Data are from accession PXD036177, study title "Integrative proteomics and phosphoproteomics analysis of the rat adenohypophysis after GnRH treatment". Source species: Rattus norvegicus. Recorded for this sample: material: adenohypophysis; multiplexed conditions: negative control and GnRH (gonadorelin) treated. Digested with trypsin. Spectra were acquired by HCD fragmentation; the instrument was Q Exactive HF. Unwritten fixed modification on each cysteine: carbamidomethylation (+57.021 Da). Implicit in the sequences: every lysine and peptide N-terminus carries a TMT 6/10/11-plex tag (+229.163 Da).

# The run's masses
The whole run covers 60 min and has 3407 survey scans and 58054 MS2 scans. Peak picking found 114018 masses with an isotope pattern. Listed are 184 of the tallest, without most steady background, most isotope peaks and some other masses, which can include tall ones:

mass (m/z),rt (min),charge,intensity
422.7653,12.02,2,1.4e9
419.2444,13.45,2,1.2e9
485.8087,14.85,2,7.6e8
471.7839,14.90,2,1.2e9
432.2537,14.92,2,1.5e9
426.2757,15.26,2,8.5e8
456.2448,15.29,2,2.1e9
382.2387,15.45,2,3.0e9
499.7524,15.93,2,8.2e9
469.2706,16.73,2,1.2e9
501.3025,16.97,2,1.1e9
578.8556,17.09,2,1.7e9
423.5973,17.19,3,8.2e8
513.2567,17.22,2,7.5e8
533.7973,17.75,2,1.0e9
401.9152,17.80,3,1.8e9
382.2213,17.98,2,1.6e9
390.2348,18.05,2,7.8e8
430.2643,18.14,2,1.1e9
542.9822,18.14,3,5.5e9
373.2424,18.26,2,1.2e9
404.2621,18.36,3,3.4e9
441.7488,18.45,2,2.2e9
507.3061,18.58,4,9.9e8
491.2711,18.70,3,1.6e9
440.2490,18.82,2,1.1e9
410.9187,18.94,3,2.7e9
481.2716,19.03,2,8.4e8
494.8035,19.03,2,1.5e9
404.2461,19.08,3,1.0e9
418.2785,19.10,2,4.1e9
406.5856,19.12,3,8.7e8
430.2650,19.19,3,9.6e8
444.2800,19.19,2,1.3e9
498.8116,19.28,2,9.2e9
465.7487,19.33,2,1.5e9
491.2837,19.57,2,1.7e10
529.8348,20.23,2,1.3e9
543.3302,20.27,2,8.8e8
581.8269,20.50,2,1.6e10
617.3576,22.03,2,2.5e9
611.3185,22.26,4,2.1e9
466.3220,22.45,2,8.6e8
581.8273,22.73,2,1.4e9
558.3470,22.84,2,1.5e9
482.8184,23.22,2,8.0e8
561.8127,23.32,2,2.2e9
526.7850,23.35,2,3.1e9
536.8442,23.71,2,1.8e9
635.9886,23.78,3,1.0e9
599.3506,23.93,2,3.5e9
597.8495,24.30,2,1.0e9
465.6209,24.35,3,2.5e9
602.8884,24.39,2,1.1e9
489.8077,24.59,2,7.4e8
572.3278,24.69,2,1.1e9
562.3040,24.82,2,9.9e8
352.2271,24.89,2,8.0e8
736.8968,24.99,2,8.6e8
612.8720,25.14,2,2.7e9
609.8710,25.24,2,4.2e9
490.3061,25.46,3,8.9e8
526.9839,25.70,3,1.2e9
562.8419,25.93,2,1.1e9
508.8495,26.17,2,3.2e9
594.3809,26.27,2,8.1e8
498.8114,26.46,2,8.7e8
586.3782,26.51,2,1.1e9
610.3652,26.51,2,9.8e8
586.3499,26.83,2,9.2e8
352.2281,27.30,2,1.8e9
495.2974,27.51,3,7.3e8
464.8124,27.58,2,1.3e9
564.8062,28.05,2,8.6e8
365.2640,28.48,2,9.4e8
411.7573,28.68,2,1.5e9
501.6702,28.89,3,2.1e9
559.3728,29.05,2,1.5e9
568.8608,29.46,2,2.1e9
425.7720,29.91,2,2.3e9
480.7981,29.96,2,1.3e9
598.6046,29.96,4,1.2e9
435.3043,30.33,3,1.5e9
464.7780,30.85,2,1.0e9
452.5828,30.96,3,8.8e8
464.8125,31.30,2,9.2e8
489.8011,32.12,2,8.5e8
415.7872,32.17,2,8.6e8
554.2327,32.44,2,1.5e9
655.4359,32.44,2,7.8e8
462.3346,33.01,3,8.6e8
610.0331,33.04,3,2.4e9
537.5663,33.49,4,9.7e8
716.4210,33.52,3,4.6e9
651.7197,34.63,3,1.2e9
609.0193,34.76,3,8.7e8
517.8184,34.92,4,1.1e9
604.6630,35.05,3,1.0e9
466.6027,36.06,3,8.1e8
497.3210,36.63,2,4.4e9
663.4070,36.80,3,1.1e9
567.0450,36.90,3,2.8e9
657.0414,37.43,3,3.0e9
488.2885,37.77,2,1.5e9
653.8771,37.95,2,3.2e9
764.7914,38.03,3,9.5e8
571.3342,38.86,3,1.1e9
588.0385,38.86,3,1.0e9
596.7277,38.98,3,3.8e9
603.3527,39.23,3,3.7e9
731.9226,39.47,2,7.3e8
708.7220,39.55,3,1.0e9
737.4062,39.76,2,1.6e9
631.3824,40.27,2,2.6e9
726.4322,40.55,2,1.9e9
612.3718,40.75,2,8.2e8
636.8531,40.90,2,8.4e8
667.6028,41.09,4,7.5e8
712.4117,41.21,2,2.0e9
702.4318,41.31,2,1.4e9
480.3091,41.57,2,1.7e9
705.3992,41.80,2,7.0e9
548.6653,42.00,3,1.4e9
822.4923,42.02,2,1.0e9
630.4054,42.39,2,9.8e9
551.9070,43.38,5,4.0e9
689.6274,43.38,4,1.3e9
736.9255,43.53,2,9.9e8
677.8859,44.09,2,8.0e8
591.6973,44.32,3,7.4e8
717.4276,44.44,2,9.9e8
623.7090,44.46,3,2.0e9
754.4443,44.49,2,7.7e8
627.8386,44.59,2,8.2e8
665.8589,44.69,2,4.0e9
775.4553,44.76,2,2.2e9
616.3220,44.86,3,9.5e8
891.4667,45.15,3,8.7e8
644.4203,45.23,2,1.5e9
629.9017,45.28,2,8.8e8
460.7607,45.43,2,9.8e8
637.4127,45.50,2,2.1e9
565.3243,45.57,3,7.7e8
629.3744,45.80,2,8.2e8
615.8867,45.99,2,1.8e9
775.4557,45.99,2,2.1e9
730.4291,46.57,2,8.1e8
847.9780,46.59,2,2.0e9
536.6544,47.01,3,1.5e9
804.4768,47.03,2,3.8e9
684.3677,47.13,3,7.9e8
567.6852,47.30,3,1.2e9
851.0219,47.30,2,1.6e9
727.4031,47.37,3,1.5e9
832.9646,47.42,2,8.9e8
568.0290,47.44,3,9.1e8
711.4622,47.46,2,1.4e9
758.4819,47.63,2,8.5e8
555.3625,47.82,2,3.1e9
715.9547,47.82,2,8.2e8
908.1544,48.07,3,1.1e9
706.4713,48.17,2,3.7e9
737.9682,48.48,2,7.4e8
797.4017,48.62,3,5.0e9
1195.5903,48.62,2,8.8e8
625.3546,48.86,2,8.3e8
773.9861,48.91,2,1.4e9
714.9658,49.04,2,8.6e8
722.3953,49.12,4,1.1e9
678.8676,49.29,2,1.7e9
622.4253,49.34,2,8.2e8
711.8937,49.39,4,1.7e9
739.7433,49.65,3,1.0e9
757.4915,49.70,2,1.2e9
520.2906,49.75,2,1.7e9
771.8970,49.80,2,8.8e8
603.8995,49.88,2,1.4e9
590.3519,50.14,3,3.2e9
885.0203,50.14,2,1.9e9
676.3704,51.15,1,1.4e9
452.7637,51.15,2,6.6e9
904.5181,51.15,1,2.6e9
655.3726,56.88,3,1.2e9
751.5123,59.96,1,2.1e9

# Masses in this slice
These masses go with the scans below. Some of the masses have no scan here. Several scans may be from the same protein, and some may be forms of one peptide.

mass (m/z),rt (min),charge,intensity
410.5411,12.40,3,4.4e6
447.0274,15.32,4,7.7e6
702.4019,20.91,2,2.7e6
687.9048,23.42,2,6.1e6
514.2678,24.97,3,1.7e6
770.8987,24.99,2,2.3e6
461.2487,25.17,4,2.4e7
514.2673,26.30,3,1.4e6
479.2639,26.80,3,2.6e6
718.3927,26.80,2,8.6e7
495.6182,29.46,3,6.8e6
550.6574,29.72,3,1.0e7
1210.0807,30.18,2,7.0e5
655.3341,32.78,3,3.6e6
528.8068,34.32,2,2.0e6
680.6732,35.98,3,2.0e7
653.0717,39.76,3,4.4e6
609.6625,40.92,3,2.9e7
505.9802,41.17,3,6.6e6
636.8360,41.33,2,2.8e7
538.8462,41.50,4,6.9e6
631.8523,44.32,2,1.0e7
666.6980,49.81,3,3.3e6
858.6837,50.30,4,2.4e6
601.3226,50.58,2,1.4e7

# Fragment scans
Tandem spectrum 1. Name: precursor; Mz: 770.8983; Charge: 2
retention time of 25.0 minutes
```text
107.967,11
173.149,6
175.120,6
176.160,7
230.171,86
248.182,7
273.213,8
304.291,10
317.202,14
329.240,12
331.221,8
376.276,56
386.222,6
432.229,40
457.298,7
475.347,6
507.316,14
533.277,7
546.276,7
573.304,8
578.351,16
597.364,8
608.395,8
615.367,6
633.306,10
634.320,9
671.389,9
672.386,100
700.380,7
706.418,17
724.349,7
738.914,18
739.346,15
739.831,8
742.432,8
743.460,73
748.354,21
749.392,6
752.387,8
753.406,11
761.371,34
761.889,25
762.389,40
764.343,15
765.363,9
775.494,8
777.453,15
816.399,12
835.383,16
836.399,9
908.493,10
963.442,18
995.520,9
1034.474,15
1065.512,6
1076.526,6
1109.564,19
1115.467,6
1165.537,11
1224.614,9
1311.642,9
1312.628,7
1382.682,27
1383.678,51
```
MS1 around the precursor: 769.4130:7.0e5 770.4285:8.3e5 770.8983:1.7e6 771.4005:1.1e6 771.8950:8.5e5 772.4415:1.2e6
ID: SN[Deamidated]NSMAQAMK
Estimated confidence: firm, 99%
Protein: Charged multivesicular body protein 2A (Chmp2a, A0A8I5ZY10)
Fragment annotation: intact tag 230.17; y1 376.28; precursor-NH3 2+ 762.39; b2 432.23; precursor-H2O 2+ 761.89; y8 1109.56; b7 963.44; y4 706.42; y3 578.35; b6 835.38; b8 1034.47; b5 764.34; y5 777.45; y2 507.32; b1 317.20; b9 1165.54; b4 633.31; y6 908.49; y7 995.52; b3 546.28

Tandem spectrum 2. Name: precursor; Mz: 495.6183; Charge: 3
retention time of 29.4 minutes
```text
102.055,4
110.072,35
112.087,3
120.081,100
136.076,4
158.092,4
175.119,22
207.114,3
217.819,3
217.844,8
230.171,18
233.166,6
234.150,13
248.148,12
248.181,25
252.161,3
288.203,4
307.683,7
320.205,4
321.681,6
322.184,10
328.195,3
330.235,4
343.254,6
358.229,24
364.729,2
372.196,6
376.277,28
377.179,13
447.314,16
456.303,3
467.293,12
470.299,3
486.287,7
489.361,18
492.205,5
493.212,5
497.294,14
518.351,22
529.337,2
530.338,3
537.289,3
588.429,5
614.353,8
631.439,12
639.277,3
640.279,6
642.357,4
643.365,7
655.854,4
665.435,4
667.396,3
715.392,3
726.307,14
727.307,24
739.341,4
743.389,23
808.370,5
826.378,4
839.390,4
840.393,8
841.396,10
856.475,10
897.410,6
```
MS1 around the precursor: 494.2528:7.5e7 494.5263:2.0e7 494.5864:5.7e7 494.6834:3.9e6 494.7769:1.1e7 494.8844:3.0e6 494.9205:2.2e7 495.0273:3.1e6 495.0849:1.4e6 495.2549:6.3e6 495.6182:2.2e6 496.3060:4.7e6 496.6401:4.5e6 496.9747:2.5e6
ID: QQQQQQRRR
Estimated confidence: tentative, 40%
Protein: N-lysine methyltransferase KMT5A (Kmt5a, A0A8I6A5Q1), if the peptide is right
Fragment annotation: b1 358.23; y1 175.12; intact tag 230.17; b3 614.35; b2 486.29; a1 330.24; y1-NH3 158.09; immonium R-NH3 112.09; y3-NH3 470.30
Another precursor seems to contribute: QHFISFDSDR, charge 3, m/z 494.25; its peaks: y3 377.18; y4 492.21; y5 639.28; b3 642.36; y6 726.31; y7 839.39

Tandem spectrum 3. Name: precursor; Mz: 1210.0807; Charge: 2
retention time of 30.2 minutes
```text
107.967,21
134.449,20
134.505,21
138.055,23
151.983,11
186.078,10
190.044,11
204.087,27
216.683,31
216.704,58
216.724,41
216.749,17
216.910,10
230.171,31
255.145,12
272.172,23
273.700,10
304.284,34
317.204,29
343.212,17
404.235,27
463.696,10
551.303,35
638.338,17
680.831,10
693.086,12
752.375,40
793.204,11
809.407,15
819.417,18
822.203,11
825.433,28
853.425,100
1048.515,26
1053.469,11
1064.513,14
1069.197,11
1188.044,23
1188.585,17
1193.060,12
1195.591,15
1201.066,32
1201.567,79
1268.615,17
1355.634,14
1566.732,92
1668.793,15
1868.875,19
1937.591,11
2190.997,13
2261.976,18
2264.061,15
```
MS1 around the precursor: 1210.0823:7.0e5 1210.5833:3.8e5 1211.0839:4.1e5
ID: SSFSNTPNSGYTQSQFNAPR
Estimated confidence: firm, 99%
Protein: Caprin-1 (Caprin1, Q5M9G3)
Fragment annotation: b6 853.43; y14 1566.73; precursor-NH3 2+ 1201.57; b5 752.38; b3 551.30; precursor-H2O 2+ 1201.07; intact tag 230.17; b1 317.20; a6 825.43; b2 404.24; y9 1048.52; y2 272.17; y17 1868.88; y7 819.42; y11 1268.62; b4 638.34; y3 343.21; y12 1355.63; b8 1064.51; y2-NH3 255.15

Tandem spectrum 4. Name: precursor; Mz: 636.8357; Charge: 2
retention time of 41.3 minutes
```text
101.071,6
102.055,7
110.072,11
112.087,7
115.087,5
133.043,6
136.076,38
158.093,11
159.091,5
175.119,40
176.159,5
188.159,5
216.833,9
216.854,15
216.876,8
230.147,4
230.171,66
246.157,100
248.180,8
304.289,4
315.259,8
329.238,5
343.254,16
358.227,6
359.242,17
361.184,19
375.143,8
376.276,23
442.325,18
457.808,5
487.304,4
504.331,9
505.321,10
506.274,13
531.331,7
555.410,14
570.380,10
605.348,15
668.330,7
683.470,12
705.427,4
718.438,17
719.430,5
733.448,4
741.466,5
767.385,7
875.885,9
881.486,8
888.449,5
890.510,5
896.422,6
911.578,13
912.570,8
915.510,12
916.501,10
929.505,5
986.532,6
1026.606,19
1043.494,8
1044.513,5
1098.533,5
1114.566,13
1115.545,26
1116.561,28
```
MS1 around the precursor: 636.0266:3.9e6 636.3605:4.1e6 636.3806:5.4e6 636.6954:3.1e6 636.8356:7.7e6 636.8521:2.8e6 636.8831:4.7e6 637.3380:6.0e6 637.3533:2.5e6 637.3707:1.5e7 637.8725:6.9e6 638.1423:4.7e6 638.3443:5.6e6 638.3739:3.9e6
ID: FEVLYCGR
Estimated confidence: firm, 99%
Protein: TBC1 domain family member 4 (Tbc1d4, D3ZGN0)
Fragment annotation: intact tag 230.17; y1 175.12; immonium Y 136.08; b4 718.44; b3 605.35; b2 506.27; y1-NH3 158.09; y3-NH3 375.14; b5 881.49; immonium E 102.06; immonium R-NH3 112.09; y5 668.33; y6 767.39; y7 896.42; immonium C(cam) 133.04; b7 1098.53

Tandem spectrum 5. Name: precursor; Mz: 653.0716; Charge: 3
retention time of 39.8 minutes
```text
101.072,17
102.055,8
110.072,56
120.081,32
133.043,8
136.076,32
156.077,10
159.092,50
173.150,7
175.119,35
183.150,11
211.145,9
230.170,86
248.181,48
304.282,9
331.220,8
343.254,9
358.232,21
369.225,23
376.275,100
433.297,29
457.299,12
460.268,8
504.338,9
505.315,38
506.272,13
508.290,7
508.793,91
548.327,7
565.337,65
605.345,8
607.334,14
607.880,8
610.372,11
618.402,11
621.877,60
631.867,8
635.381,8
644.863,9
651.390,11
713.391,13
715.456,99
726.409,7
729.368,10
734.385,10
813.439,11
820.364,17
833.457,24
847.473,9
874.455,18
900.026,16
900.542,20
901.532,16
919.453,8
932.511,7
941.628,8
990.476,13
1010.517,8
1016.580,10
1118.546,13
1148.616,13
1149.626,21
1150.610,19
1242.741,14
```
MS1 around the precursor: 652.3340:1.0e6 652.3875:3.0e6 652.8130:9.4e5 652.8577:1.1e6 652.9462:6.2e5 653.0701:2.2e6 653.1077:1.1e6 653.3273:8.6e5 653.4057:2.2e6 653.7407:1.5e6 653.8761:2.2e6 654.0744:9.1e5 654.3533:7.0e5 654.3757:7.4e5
ID: AKENDLLPLEK
Estimated confidence: firm, 99%
Protein: Splicing factor, suppressor of white-apricot homolog (Sfswap, D3ZTQ1)
Fragment annotation: y1 376.28; y4 715.46; b5 2+ 508.79; intact tag 230.17; b6 2+ 565.34; b7 2+ 621.88; y2 505.32; y4 2+ 358.23; b7 1242.74; y3 618.40; b5 1016.58; y6 941.63; immonium E 102.06
Another precursor seems to contribute: INPDGSQSVVEVPYAR, charge 3, m/z 654.02; its peaks: y1 175.12; b2 457.30; y4 506.27; y5 605.35; y6 734.39; y7 833.46

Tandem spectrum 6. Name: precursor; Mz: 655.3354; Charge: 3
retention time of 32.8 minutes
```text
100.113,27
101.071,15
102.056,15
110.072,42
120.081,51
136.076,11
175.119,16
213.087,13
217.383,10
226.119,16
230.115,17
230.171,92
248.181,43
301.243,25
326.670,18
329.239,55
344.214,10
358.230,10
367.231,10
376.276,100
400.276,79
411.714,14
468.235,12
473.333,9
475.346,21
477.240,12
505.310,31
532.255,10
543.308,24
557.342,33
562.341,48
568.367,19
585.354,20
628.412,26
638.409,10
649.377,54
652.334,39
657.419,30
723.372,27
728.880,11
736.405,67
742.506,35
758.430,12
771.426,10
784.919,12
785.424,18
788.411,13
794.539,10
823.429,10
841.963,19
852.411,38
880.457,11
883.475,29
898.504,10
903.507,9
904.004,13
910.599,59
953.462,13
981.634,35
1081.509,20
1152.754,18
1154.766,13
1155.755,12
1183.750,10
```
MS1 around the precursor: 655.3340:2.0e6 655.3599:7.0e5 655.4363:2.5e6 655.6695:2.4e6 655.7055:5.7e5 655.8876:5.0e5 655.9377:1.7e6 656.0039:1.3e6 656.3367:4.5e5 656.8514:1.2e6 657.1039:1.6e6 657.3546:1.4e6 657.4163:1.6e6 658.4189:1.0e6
ID: QFM[Oxidation]AETQFSSGEK
Estimated confidence: firm, 99%
Protein: Caprin-1 (Caprin1, Q5M9G3)
Fragment annotation: y1 376.28; intact tag 230.17; y5 736.41; y4 649.38; immonium F 120.08; y3 562.34; b3 652.33; b5 852.41; y6 883.48; b4 723.37; immonium Q 101.07; immonium E 102.06; b5-CH4SO 788.41; b6 953.46; b1 358.23
Another precursor seems to contribute: VAPAPAVVK, charge 2, m/z 655.44; its peaks: b2 400.28; y2 475.35; b4 568.37; y5 742.51; y7 910.60; y8 981.63

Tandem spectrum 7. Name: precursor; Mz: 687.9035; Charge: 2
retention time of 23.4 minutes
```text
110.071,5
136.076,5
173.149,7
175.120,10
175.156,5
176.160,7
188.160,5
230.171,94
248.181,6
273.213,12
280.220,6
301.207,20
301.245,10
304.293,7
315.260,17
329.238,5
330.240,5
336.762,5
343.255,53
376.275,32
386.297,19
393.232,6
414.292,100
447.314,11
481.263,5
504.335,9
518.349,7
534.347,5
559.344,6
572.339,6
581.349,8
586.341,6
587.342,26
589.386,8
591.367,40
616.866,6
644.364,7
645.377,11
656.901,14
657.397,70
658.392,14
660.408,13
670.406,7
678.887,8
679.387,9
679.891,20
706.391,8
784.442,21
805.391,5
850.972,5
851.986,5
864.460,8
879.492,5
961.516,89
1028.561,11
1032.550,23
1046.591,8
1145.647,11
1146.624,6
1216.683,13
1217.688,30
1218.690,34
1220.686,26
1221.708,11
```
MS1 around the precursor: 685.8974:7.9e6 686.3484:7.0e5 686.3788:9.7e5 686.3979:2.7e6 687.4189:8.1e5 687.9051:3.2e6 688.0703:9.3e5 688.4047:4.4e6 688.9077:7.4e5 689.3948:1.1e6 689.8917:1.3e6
ID: ALPGSGEGTK
Estimated confidence: good, 95%
Not ruled out: ALPGSEGGTK, speculative, 5%
The peaks leave doubt about the order of one residue pair.
Protein: Transmembrane protein 119 (Tmem119, A6J222)
Fragment annotation (first sequence): b2 414.29; intact tag 230.17; y8 961.52; y1 376.28; b1 301.21; a2 386.30; a1 273.21; y4-H2O 645.38; precursor-NH3 2+ 679.39; y7 864.46; y8 2+ 481.26; y3 534.35

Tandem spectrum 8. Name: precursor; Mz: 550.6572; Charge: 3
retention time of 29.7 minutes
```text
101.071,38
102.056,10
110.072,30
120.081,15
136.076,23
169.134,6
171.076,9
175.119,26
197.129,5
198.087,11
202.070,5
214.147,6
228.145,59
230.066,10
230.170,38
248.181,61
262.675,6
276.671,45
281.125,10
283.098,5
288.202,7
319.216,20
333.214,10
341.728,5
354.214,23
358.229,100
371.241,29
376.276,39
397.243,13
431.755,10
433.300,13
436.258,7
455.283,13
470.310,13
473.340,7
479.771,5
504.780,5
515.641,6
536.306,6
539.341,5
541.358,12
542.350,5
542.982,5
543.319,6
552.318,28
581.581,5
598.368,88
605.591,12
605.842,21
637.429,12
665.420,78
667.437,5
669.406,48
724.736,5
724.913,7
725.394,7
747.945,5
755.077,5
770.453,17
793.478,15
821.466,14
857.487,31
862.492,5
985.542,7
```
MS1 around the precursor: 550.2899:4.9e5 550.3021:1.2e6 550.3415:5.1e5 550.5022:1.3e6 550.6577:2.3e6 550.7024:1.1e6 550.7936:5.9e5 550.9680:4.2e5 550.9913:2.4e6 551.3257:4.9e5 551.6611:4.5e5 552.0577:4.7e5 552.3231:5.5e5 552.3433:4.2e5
ID: QPPIQSTAGAVPVR
Estimated confidence: firm, 99%
Protein: Microfibrillar-associated protein 1A (Mfap1a, D4ACM9)
Fragment annotation: b1 358.23; y6 598.37; b4 665.42; y7 669.41; immonium Q 101.07; intact tag 230.17; y9 857.49; y3 371.24; y1 175.12; y3-NH3 354.21; y8 770.45; b5 793.48; y4 470.31; b2 455.28; a4 637.43; internal PPIQ 436.26; y10 985.54; internal VP-CO 169.13; internal VP 197.13; b6-H2O 862.49

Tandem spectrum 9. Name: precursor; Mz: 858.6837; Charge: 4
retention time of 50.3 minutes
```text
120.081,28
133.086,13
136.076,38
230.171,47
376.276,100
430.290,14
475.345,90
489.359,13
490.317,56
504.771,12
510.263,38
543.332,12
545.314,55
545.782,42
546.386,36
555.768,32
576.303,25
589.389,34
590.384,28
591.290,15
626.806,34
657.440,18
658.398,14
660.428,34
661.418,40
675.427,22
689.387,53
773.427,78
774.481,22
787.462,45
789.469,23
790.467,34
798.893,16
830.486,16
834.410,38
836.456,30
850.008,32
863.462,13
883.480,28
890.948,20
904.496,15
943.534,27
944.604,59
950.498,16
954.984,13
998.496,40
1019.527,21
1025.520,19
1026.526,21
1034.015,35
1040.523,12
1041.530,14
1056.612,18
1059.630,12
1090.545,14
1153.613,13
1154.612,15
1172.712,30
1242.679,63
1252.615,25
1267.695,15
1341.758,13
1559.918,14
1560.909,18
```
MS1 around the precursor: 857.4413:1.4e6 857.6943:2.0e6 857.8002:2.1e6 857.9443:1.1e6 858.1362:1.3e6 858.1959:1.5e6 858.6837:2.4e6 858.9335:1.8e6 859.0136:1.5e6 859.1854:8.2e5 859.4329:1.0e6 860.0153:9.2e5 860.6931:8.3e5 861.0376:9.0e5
ID: SCVLFNCAALASQIAAEQNLDNDEGLK with a sodium ion in place of a proton (+21.982 Da); the site is not settled
Estimated confidence: good, 90%
Protein: Programmed cell death 6-interacting protein (Pdcd6ip, Q9QZA2)
Fragment annotation: y1 376.28; y5-NH3 773.43; b4 689.39; intact tag 230.17; y16 2+ 998.50; y7 2+ 510.26; y13 2+ 834.41; y3 546.39; y17 2+ 1034.02; b5 836.46; immonium F 120.08; b9 1252.62; b3 576.30; y4 675.43; y7 1019.53; y14 2+ 890.95; y12 2+ 798.89; b6 950.50; y6 904.50; y18 2+ 1090.55; y4-NH3 658.40; y15 2+ 954.98; y2 489.36

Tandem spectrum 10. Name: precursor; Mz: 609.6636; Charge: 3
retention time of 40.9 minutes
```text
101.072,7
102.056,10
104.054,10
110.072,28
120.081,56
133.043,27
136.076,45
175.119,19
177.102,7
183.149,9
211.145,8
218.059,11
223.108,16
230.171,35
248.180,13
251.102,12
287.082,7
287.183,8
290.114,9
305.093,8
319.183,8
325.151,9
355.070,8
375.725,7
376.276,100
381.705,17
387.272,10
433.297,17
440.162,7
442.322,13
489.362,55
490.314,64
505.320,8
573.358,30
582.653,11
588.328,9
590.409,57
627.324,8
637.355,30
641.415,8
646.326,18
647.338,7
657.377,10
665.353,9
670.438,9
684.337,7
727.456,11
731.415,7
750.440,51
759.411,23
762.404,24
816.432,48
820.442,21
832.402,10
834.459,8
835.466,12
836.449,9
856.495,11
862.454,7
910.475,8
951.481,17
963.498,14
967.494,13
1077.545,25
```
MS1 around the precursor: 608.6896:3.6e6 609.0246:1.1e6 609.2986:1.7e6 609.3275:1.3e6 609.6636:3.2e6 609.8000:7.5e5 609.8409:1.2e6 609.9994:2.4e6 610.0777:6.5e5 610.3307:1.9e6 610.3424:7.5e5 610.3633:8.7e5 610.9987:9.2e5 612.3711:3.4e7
ID: TEEGLGFNIM[Oxidation]GGK
Estimated confidence: firm, 99%
Protein: Protein lin-7 homolog C (Lin7c, Q792I0)
Fragment annotation: y1 376.28; y3 490.31; immonium F 120.08; y5 750.44; b6 816.43; intact tag 230.17; y4-CH4SO 573.36; y4 637.36; b8 1077.55; b5 759.41; b4 646.33; y2 433.30; b7 963.50; immonium M 104.05; immonium E 102.06; precursor-CH4SO 3+ 588.33; y4-CH4SO 2+ 287.18; y4 2+ 319.18; y5 2+ 375.73; a5 731.42

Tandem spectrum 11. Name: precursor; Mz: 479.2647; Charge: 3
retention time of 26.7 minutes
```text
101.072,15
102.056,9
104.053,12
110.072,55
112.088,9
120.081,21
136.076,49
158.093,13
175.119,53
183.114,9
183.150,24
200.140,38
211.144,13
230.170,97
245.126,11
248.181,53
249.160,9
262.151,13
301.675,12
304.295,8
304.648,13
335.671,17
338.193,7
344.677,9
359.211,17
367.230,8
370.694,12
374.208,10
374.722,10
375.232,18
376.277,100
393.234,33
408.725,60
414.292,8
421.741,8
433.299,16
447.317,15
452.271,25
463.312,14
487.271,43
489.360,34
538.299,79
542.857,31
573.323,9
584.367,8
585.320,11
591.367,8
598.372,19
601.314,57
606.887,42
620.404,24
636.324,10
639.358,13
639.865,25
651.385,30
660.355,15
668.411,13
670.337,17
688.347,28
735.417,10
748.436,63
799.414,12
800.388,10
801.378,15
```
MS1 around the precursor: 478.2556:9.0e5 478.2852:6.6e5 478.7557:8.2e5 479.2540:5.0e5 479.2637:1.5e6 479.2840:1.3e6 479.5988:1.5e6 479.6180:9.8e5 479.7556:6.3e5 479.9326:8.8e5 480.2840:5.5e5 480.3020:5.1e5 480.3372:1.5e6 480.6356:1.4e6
ID: EQNSPIYISR
Estimated confidence: firm, 99%
Protein: Protein lin-7 homolog C (Lin7c, Q792I0) (or a close relative)
Fragment annotation: intact tag 230.17; y4 538.30; y6 748.44; b3 601.31; y1 175.12; immonium Y 136.08; b2 487.27; y5 651.39; b4 688.35; y3 375.23; b4-H2O 670.34; b1 359.21; a4 660.36; immonium Q 101.07; y2 262.15; y1-NH3 158.09; y2-NH3 245.13; y6 2+ 374.72; internal PIY 374.21; immonium R-NH3 112.09; immonium E 102.06; a3 573.32

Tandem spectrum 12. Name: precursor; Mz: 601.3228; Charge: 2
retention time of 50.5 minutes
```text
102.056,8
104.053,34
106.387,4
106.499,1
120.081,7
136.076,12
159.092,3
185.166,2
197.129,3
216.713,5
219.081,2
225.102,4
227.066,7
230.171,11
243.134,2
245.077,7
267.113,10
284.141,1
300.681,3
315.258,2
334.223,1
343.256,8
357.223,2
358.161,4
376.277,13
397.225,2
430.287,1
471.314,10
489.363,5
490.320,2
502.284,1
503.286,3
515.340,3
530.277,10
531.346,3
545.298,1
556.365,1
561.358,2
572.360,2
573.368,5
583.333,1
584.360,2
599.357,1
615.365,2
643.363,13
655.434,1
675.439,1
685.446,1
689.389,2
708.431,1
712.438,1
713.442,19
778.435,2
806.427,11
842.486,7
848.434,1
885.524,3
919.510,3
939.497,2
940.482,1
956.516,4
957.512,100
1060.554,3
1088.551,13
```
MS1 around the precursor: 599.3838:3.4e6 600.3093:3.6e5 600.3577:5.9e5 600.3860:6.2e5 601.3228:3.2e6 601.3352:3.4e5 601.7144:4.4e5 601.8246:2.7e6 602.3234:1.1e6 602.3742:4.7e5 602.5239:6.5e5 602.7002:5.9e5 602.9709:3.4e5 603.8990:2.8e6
ID: unknown

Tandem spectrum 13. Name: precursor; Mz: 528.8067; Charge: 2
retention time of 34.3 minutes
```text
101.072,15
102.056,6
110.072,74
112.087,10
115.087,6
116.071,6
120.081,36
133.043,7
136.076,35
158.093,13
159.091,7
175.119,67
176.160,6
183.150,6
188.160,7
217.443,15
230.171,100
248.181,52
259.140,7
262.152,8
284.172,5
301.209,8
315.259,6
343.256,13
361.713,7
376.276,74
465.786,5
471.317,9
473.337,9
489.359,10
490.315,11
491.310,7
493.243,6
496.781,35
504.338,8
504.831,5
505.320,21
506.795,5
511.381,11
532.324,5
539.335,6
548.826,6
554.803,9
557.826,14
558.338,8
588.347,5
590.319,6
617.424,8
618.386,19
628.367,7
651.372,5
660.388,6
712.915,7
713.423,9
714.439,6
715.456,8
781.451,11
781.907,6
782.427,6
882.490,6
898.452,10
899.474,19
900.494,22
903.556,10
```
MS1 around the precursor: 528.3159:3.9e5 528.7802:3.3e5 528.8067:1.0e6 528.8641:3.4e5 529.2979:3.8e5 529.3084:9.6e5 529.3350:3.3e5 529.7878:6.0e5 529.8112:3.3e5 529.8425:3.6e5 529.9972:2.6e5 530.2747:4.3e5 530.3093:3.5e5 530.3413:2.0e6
ID: ALGFYTR
Estimated confidence: good, 95%
Protein: DDB1- and CUL4-associated factor 17 (Dcaf17, B1H299)
Fragment annotation: intact tag 230.17; y1 175.12; immonium F 120.08; immonium Y 136.08; b4 618.39; y1-NH3 158.09; b5 781.45; immonium R-NH3 112.09; b3 471.32; b1 301.21; y2-NH3 259.14; b6 882.49

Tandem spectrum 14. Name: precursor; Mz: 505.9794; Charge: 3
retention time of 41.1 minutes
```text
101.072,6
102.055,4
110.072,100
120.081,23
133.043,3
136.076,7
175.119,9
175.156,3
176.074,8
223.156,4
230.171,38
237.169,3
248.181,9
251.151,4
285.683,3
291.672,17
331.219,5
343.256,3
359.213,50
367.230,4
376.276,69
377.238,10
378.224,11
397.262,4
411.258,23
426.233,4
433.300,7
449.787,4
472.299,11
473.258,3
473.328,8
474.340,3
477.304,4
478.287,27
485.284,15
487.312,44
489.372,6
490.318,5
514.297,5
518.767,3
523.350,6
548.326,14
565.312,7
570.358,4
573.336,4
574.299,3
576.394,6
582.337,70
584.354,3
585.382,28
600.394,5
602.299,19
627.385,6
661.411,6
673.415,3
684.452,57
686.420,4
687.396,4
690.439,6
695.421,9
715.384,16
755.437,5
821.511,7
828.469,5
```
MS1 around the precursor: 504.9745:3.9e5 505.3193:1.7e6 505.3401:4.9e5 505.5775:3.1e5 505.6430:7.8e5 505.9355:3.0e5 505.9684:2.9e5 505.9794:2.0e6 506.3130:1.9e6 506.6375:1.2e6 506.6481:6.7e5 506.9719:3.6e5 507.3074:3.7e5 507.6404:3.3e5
ID: ELLVHLPPVNR
Estimated confidence: firm, 99%
Protein: Arf-GAP with Rho-GAP domain, ANK repeat and PH domain-containing protein 1 (Arap1, A0A8I6AQA1)
Fragment annotation: immonium H 110.07; y5 582.34; b4 684.45; b1 359.21; intact tag 230.17; b3 585.38; b5 2+ 411.26; y5 2+ 291.67; y4 485.28; b2 472.30; y6 695.42; y1 175.12; y5-NH3 565.31; b5 821.51; a1 331.22; immonium E 102.06; internal HL-CO 223.16; internal HL 251.15

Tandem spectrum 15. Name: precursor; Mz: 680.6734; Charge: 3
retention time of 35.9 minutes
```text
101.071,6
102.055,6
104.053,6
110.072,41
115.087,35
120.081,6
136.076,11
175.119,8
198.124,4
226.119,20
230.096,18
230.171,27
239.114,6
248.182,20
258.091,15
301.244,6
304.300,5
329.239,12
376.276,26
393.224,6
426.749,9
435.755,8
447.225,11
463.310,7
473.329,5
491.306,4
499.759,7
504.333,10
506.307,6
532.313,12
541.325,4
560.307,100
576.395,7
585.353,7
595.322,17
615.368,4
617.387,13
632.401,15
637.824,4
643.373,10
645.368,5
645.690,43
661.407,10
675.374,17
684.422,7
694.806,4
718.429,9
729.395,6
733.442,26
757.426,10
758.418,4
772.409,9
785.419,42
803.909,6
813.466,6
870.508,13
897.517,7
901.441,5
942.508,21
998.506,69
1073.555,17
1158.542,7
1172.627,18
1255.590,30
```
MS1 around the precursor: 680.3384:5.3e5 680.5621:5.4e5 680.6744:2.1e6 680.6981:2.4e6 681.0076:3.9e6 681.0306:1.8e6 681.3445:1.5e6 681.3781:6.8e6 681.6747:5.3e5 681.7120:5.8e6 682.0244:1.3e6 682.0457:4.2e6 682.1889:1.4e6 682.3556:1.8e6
ID: CGLPQPCPEEHLAFR
Estimated confidence: firm, 99%
Protein: FAM3 metabolism regulating signaling molecule A (Fam3a, A0A0G2JYZ3)
Fragment annotation: b3 560.31; y8 998.51; b5 785.42; immonium H 110.07; y10 1255.59; intact tag 230.17; a3 532.31; b2 447.23; a5 757.43; y5 643.37; y6 772.41; y1 175.12; y8 2+ 499.76; y9 1158.54; immonium F 120.08; y3 393.22; immonium E 102.06; y4 506.31; immonium Q 101.07; y7 901.44

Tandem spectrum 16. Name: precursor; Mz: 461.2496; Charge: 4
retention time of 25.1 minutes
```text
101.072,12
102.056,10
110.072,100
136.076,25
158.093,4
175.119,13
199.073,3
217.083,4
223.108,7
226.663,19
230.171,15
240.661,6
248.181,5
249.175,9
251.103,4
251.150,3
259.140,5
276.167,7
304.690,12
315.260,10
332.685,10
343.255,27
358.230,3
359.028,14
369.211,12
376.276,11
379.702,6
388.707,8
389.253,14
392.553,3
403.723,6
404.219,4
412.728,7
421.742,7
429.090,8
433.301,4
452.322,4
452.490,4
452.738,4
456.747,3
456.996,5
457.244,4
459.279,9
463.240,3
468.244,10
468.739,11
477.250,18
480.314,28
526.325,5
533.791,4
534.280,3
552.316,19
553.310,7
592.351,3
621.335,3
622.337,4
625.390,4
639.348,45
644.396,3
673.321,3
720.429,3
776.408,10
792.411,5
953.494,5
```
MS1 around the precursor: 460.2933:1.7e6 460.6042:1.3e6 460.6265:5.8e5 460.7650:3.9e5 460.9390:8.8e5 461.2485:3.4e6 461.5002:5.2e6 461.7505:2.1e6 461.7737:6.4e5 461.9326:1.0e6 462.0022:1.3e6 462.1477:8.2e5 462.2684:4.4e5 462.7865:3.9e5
ID: IHQESELHSYLTR
Estimated confidence: firm, 99%
Protein: E3 ubiquitin-protein ligase CHIP (Stub1, A6HD62)
Fragment annotation: immonium H 110.07; y5 639.35; b2 480.31; b1 343.26; immonium Y 136.08; y4 552.32; b6 2+ 477.25; intact tag 230.17; y3 389.25; y1 175.12; immonium Q 101.07; b3 2+ 304.69; b4 2+ 369.21; b6-NH3 2+ 468.74; b6-H2O 2+ 468.24; immonium E 102.06; y6 776.41; a1 315.26; y6 2+ 388.71; internal SY-CO 223.11; y2 276.17; b5 2+ 412.73; b2 2+ 240.66; b5-H2O 2+ 403.72; y6-H2O 2+ 379.70; y2-NH3 259.14; precursor-NH3 4+ 457.00; b6 953.49; a2 452.32; internal ES 217.08; b5-NH3 2+ 404.22; b7 2+ 533.79; internal SY 251.10; precursor-NH3 4+ 13C 457.24; y1-NH3 158.09; internal ES-H2O 199.07; internal LH 251.15; y5-H2O 621.34; precursor-H2O 4+ 456.75; y11-NH3 2+ 673.32

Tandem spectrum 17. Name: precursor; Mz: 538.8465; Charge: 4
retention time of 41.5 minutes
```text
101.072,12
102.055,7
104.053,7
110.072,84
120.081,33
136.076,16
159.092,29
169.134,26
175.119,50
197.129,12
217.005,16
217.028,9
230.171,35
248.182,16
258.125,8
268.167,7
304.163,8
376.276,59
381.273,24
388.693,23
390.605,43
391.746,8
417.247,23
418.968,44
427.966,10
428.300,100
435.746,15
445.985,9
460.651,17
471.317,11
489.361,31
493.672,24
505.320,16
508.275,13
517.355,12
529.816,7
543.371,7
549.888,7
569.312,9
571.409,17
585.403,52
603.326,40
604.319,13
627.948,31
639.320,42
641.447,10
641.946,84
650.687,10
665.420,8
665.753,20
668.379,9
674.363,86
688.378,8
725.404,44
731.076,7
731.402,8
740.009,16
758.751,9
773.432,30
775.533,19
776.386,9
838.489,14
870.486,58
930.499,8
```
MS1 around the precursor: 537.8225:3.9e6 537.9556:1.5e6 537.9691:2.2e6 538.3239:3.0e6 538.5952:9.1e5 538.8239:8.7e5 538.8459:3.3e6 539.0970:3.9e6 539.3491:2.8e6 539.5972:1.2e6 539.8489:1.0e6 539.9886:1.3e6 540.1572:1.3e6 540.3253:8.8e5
ID: KKPGALPVAWLER
Estimated confidence: firm, 99%
Protein: Glycosylphosphatidylinositol anchor attachment 1 (Gpaa1, F7EVW7)
Fragment annotation: b6 3+ 428.30; y5 674.36; b6 2+ 641.95; y7 870.49; b5 2+ 585.40; y1 175.12; b5 3+ 390.61; y4 603.33; intact tag 230.17; y6 773.43; immonium W 159.09; internal PV-CO 169.13; b8 3+ 493.67; y3 417.25; b7 3+ 460.65; b8 2+ 740.01; y7 2+ 435.75; b9 3+ 517.36; internal PV 197.13; y2 304.16; internal AW 258.13; immonium E 102.06; internal PVA 268.17; b4 2+ 549.89

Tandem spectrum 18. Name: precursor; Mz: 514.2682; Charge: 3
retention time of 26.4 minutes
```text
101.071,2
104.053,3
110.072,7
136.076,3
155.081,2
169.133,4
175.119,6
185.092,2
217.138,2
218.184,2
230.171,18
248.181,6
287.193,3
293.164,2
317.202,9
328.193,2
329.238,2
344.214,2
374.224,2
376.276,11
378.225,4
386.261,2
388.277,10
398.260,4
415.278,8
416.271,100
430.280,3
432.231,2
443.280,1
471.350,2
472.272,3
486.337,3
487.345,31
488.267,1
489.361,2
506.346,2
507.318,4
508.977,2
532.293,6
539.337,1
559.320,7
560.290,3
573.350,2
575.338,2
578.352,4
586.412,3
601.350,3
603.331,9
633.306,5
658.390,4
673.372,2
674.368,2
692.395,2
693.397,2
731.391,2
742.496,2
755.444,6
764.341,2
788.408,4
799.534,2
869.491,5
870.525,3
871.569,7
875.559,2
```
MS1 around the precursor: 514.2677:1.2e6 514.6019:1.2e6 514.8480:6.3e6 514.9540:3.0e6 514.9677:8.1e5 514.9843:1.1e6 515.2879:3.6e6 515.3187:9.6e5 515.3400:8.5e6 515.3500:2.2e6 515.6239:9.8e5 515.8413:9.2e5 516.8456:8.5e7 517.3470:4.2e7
Same neutral mass as scan 1, in a different charge state. Recurring here: scan 1's b1, b2, b4, b5, y1, y2 and y3.
ID: SN[Deamidated]NSMAQAMK
Estimated confidence: fair, 75%
Not ruled out: SNN[Deamidated]SMAQAMK, speculative, 10%
The site of the modification is ambiguous.
Protein: Charged multivesicular body protein 2A (Chmp2a, A0A8I5ZY10)
Fragment annotation (first sequence): intact tag 230.17; y1 376.28; b1 317.20; b4 633.31; y2 507.32; y3 578.35; immonium M 104.05; b5 764.34; immonium Q 101.07; b2 432.23

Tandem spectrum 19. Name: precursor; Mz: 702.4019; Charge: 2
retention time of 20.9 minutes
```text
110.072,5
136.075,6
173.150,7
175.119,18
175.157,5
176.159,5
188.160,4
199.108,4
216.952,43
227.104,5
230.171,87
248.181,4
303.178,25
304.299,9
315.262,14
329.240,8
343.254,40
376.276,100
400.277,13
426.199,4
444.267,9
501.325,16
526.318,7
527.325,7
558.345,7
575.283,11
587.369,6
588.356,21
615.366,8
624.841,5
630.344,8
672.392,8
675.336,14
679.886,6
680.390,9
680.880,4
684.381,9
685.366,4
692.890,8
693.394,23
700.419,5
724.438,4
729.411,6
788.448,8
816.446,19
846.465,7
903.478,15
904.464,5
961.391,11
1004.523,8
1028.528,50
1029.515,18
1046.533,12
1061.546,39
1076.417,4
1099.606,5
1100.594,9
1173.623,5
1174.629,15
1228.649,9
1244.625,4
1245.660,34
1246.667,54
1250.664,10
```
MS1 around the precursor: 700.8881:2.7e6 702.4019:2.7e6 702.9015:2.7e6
ID: LGTGGGGSPDK
Estimated confidence: firm, 99%
Protein: E3 ubiquitin-protein ligase CHIP (Stub1, A6HD62)
Fragment annotation: y1 376.28; intact tag 230.17; b10 1028.53; b1 343.25; y10 1061.55; precursor-H2O 2+ 693.39; y3 588.36; b8 816.45; b3 501.33; y8 903.48; a1 315.26; b2 400.28; b5 615.37; y9 1004.52; b6 672.39; a8 788.45; y7 846.47; b4 558.35; b7 729.41; a5 587.37

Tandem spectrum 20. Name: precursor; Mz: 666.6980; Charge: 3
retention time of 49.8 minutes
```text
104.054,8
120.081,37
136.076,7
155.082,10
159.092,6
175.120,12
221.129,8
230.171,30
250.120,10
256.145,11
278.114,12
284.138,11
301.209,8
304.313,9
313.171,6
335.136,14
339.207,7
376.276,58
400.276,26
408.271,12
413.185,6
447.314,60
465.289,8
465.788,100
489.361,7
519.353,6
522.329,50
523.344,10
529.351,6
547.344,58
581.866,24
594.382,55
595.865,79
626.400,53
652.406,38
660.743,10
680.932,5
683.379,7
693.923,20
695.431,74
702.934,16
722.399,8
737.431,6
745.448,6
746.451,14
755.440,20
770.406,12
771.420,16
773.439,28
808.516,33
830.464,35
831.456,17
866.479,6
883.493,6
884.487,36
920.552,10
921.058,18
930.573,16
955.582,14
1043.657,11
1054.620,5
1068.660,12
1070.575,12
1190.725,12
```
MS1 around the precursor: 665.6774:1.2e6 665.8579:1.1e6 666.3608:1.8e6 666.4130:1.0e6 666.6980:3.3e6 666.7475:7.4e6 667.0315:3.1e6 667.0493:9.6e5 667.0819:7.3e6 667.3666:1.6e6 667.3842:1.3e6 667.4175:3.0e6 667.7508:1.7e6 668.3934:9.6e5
ID: AVFPEGPWEEPLQLR with an M+1 precursor
Estimated confidence: firm, 99%
Protein: Arf-GAP with Rho-GAP domain, ANK repeat and PH domain-containing protein 1 (Arap1, A0A8I6AQA1)
Fragment annotation: b3 547.34; y5 626.40; immonium F 120.08; y7 884.49; b6 830.46; intact tag 230.17; b5 773.44; b2 400.28; y6 755.44; a5 13C 746.45; y1 175.12; y8 1070.58; b1 301.21; internal PLQ 339.21; a5 745.45; y6-H2O 737.43; internal PWE 413.19; immonium W 159.09; y7-H2O 866.48; a3 519.35; y4 529.35

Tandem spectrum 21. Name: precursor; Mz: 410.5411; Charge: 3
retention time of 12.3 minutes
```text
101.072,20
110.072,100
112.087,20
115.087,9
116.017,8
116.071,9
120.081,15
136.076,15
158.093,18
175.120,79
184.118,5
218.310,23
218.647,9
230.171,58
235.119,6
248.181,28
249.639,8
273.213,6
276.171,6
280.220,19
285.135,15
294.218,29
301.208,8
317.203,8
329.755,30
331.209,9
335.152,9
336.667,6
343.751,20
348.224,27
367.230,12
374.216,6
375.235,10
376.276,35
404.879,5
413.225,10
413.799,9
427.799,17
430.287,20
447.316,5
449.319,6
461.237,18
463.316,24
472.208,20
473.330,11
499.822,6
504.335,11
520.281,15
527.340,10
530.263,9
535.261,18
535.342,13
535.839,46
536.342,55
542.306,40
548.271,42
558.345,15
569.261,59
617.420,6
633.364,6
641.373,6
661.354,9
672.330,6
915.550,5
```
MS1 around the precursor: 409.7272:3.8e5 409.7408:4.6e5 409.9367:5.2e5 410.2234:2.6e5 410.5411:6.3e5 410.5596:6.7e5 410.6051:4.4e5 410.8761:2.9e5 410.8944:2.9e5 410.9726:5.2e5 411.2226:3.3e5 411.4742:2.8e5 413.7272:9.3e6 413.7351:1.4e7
ID: ACSLPHCR
Estimated confidence: firm, 99%
Protein: Histone lysine acetyltransferase CREBBP (Crebbp, Q6JHU9)
Fragment annotation: immonium H 110.07; y1 175.12; y4 569.26; intact tag 230.17; b3 548.27; immonium R-NH3 112.09; y3 472.21; b2 461.24; y1-NH3 158.09; y4 2+ 285.14; a3 520.28; y2 335.15; b3-H2O 530.26; b4 661.35; b1 301.21; a4 633.36; a1 273.21

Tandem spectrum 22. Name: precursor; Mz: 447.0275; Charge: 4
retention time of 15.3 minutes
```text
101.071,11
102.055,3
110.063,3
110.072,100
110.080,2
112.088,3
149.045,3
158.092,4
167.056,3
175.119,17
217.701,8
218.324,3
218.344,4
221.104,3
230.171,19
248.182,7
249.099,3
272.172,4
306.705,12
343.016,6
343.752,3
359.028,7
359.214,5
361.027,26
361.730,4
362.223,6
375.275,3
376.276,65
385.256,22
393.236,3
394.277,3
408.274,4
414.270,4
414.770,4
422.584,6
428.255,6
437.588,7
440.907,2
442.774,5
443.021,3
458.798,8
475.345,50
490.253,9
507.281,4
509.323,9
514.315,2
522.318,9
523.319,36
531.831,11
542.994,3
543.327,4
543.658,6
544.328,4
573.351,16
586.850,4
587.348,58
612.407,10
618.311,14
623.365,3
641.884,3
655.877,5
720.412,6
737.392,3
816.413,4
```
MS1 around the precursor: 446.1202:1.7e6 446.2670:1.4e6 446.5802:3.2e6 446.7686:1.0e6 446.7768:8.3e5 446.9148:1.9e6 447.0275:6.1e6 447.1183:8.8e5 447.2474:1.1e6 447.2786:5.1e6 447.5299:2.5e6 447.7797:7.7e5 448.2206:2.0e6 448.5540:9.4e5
ID: KVETEQHVK
Estimated confidence: firm, 99%
Protein: Arf-GAP with Rho-GAP domain, ANK repeat and PH domain-containing protein 1 (Arap1, A0A8I6AQA1)
Fragment annotation: immonium H 110.07; y1 376.28; b6 2+ 587.35; y2 475.35; b5 2+ 523.32; intact tag 230.17; y3 2+ 306.71; immonium Q 101.07; y3 612.41; b4 2+ 458.80; b7 3+ 437.59; y4-NH3 2+ 362.22; precursor-NH3 4+ 442.77; b7 2+ 655.88; b3 2+ 408.27; immonium E 102.06; precursor-NH3 4+ 13C 443.02; b2 2+ 343.75; b5-H2O 2+ 514.32

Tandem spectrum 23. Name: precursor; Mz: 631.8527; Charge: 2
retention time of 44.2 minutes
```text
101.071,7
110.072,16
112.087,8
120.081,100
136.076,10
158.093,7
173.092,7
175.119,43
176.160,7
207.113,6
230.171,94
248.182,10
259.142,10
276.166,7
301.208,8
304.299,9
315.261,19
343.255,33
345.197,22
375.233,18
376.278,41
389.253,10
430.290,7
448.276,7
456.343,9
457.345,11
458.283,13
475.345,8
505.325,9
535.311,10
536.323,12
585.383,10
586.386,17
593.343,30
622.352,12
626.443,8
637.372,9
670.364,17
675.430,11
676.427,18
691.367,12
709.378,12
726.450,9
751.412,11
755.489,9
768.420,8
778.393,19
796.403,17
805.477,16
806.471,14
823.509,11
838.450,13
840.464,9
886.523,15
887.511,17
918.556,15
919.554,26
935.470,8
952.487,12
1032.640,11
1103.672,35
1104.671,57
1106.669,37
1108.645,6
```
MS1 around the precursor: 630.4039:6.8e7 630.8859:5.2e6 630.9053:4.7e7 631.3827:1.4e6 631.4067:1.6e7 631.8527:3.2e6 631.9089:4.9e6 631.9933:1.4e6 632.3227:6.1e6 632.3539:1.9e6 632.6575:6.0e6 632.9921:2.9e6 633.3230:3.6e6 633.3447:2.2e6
ID: DLPDGLFTR
Estimated confidence: firm, 99%
Protein: Arf-GAP with Rho-GAP domain, ANK repeat and PH domain-containing protein 1 (Arap1, A0A8I6AQA1)
Fragment annotation: immonium F 120.08; intact tag 230.17; y1 175.12; y5 593.34; b1 345.20; b4 670.36; b2 458.28; y4 536.32; b5-H2O 709.38; y2-NH3 259.14; b6 840.46; immonium R-NH3 112.09; a2 430.29; y1-NH3 158.09; y2 276.17
Another precursor seems to contribute: AFSSSSFNSNTFLTR, charge 3, m/z 632.32; its peaks: y3 389.25; b2 448.28; b3 535.31; y5 637.37; y6 751.41; b6 796.40; y8 952.49

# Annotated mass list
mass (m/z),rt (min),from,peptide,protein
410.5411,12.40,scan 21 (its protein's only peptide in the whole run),ACSLPHCR,Crebbp (rests on one peptide)
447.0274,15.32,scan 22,KVETEQHVK,Arap1
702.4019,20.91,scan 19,LGTGGGGSPDK,Stub1
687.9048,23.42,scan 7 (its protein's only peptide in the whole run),ALPGSGEGTK,Tmem119 (rests on one peptide)
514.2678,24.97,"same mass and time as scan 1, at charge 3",SN[Deamidated]NSMAQAMK,Chmp2a
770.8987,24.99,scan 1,SN[Deamidated]NSMAQAMK,Chmp2a
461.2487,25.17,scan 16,IHQESELHSYLTR,Stub1
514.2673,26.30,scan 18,SN[Deamidated]NSMAQAMK (site uncertain),Chmp2a
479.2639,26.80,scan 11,EQNSPIYISR,Lin7c (or a close relative)
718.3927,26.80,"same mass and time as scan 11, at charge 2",EQNSPIYISR,Lin7c (or a close relative)
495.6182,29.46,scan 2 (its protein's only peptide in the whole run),QQQQQQRRR (only a guess),"Kmt5a, if the peptide is right (rests on one peptide)"
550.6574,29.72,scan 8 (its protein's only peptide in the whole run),QPPIQSTAGAVPVR,Mfap1a (rests on one peptide)
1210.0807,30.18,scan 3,SSFSNTPNSGYTQSQFNAPR,Caprin1
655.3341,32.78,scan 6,QFM[Oxidation]AETQFSSGEK,Caprin1
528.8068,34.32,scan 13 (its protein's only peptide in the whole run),ALGFYTR,Dcaf17 (rests on one peptide)
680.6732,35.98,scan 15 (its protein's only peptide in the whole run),CGLPQPCPEEHLAFR,Fam3a (rests on one peptide)
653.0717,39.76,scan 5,AKENDLLPLEK,Sfswap
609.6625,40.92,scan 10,TEEGLGFNIM[Oxidation]GGK,Lin7c
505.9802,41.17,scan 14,ELLVHLPPVNR,Arap1
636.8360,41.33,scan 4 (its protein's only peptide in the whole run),FEVLYCGR,Tbc1d4 (rests on one peptide)
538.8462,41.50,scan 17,KKPGALPVAWLER,Gpaa1
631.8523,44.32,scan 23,DLPDGLFTR,Arap1
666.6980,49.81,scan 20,AVFPEGPWEEPLQLR with an M+1 precursor,Arap1
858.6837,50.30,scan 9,"SCVLFNCAALASQIAAEQNLDNDEGLK and a sodium ion in place of a proton (+21.982 Da), position not fixed by the fragments",Pdcd6ip
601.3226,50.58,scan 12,unknown,-

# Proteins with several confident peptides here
- Scans 3 and 6: 2 peptides of Caprin-1 (Caprin1, Q5M9G3). These scans cover residues 296-308 and 639-658 of its 707 residues.
- Scans 10 and 11: 2 peptides of Protein lin-7 homolog C (Lin7c, Q792I0). These scans cover residues 99-121 of its 197 residues. 1 of the peptides could also come from a close relative.
- Scans 14, 20, 22 and 23: 4 peptides of Arf-GAP with Rho-GAP domain, ANK repeat and PH domain-containing protein 1 (Arap1, A0A8I6AQA1). These scans cover residues 897-911, 1041-1049, 1073-1083 and 1188-1196 of its 1454 residues.
- Scans 16 and 19: 2 peptides of E3 ubiquitin-protein ligase CHIP (Stub1, A6HD62). These scans cover residues 13-23 and 156-168 of its 304 residues.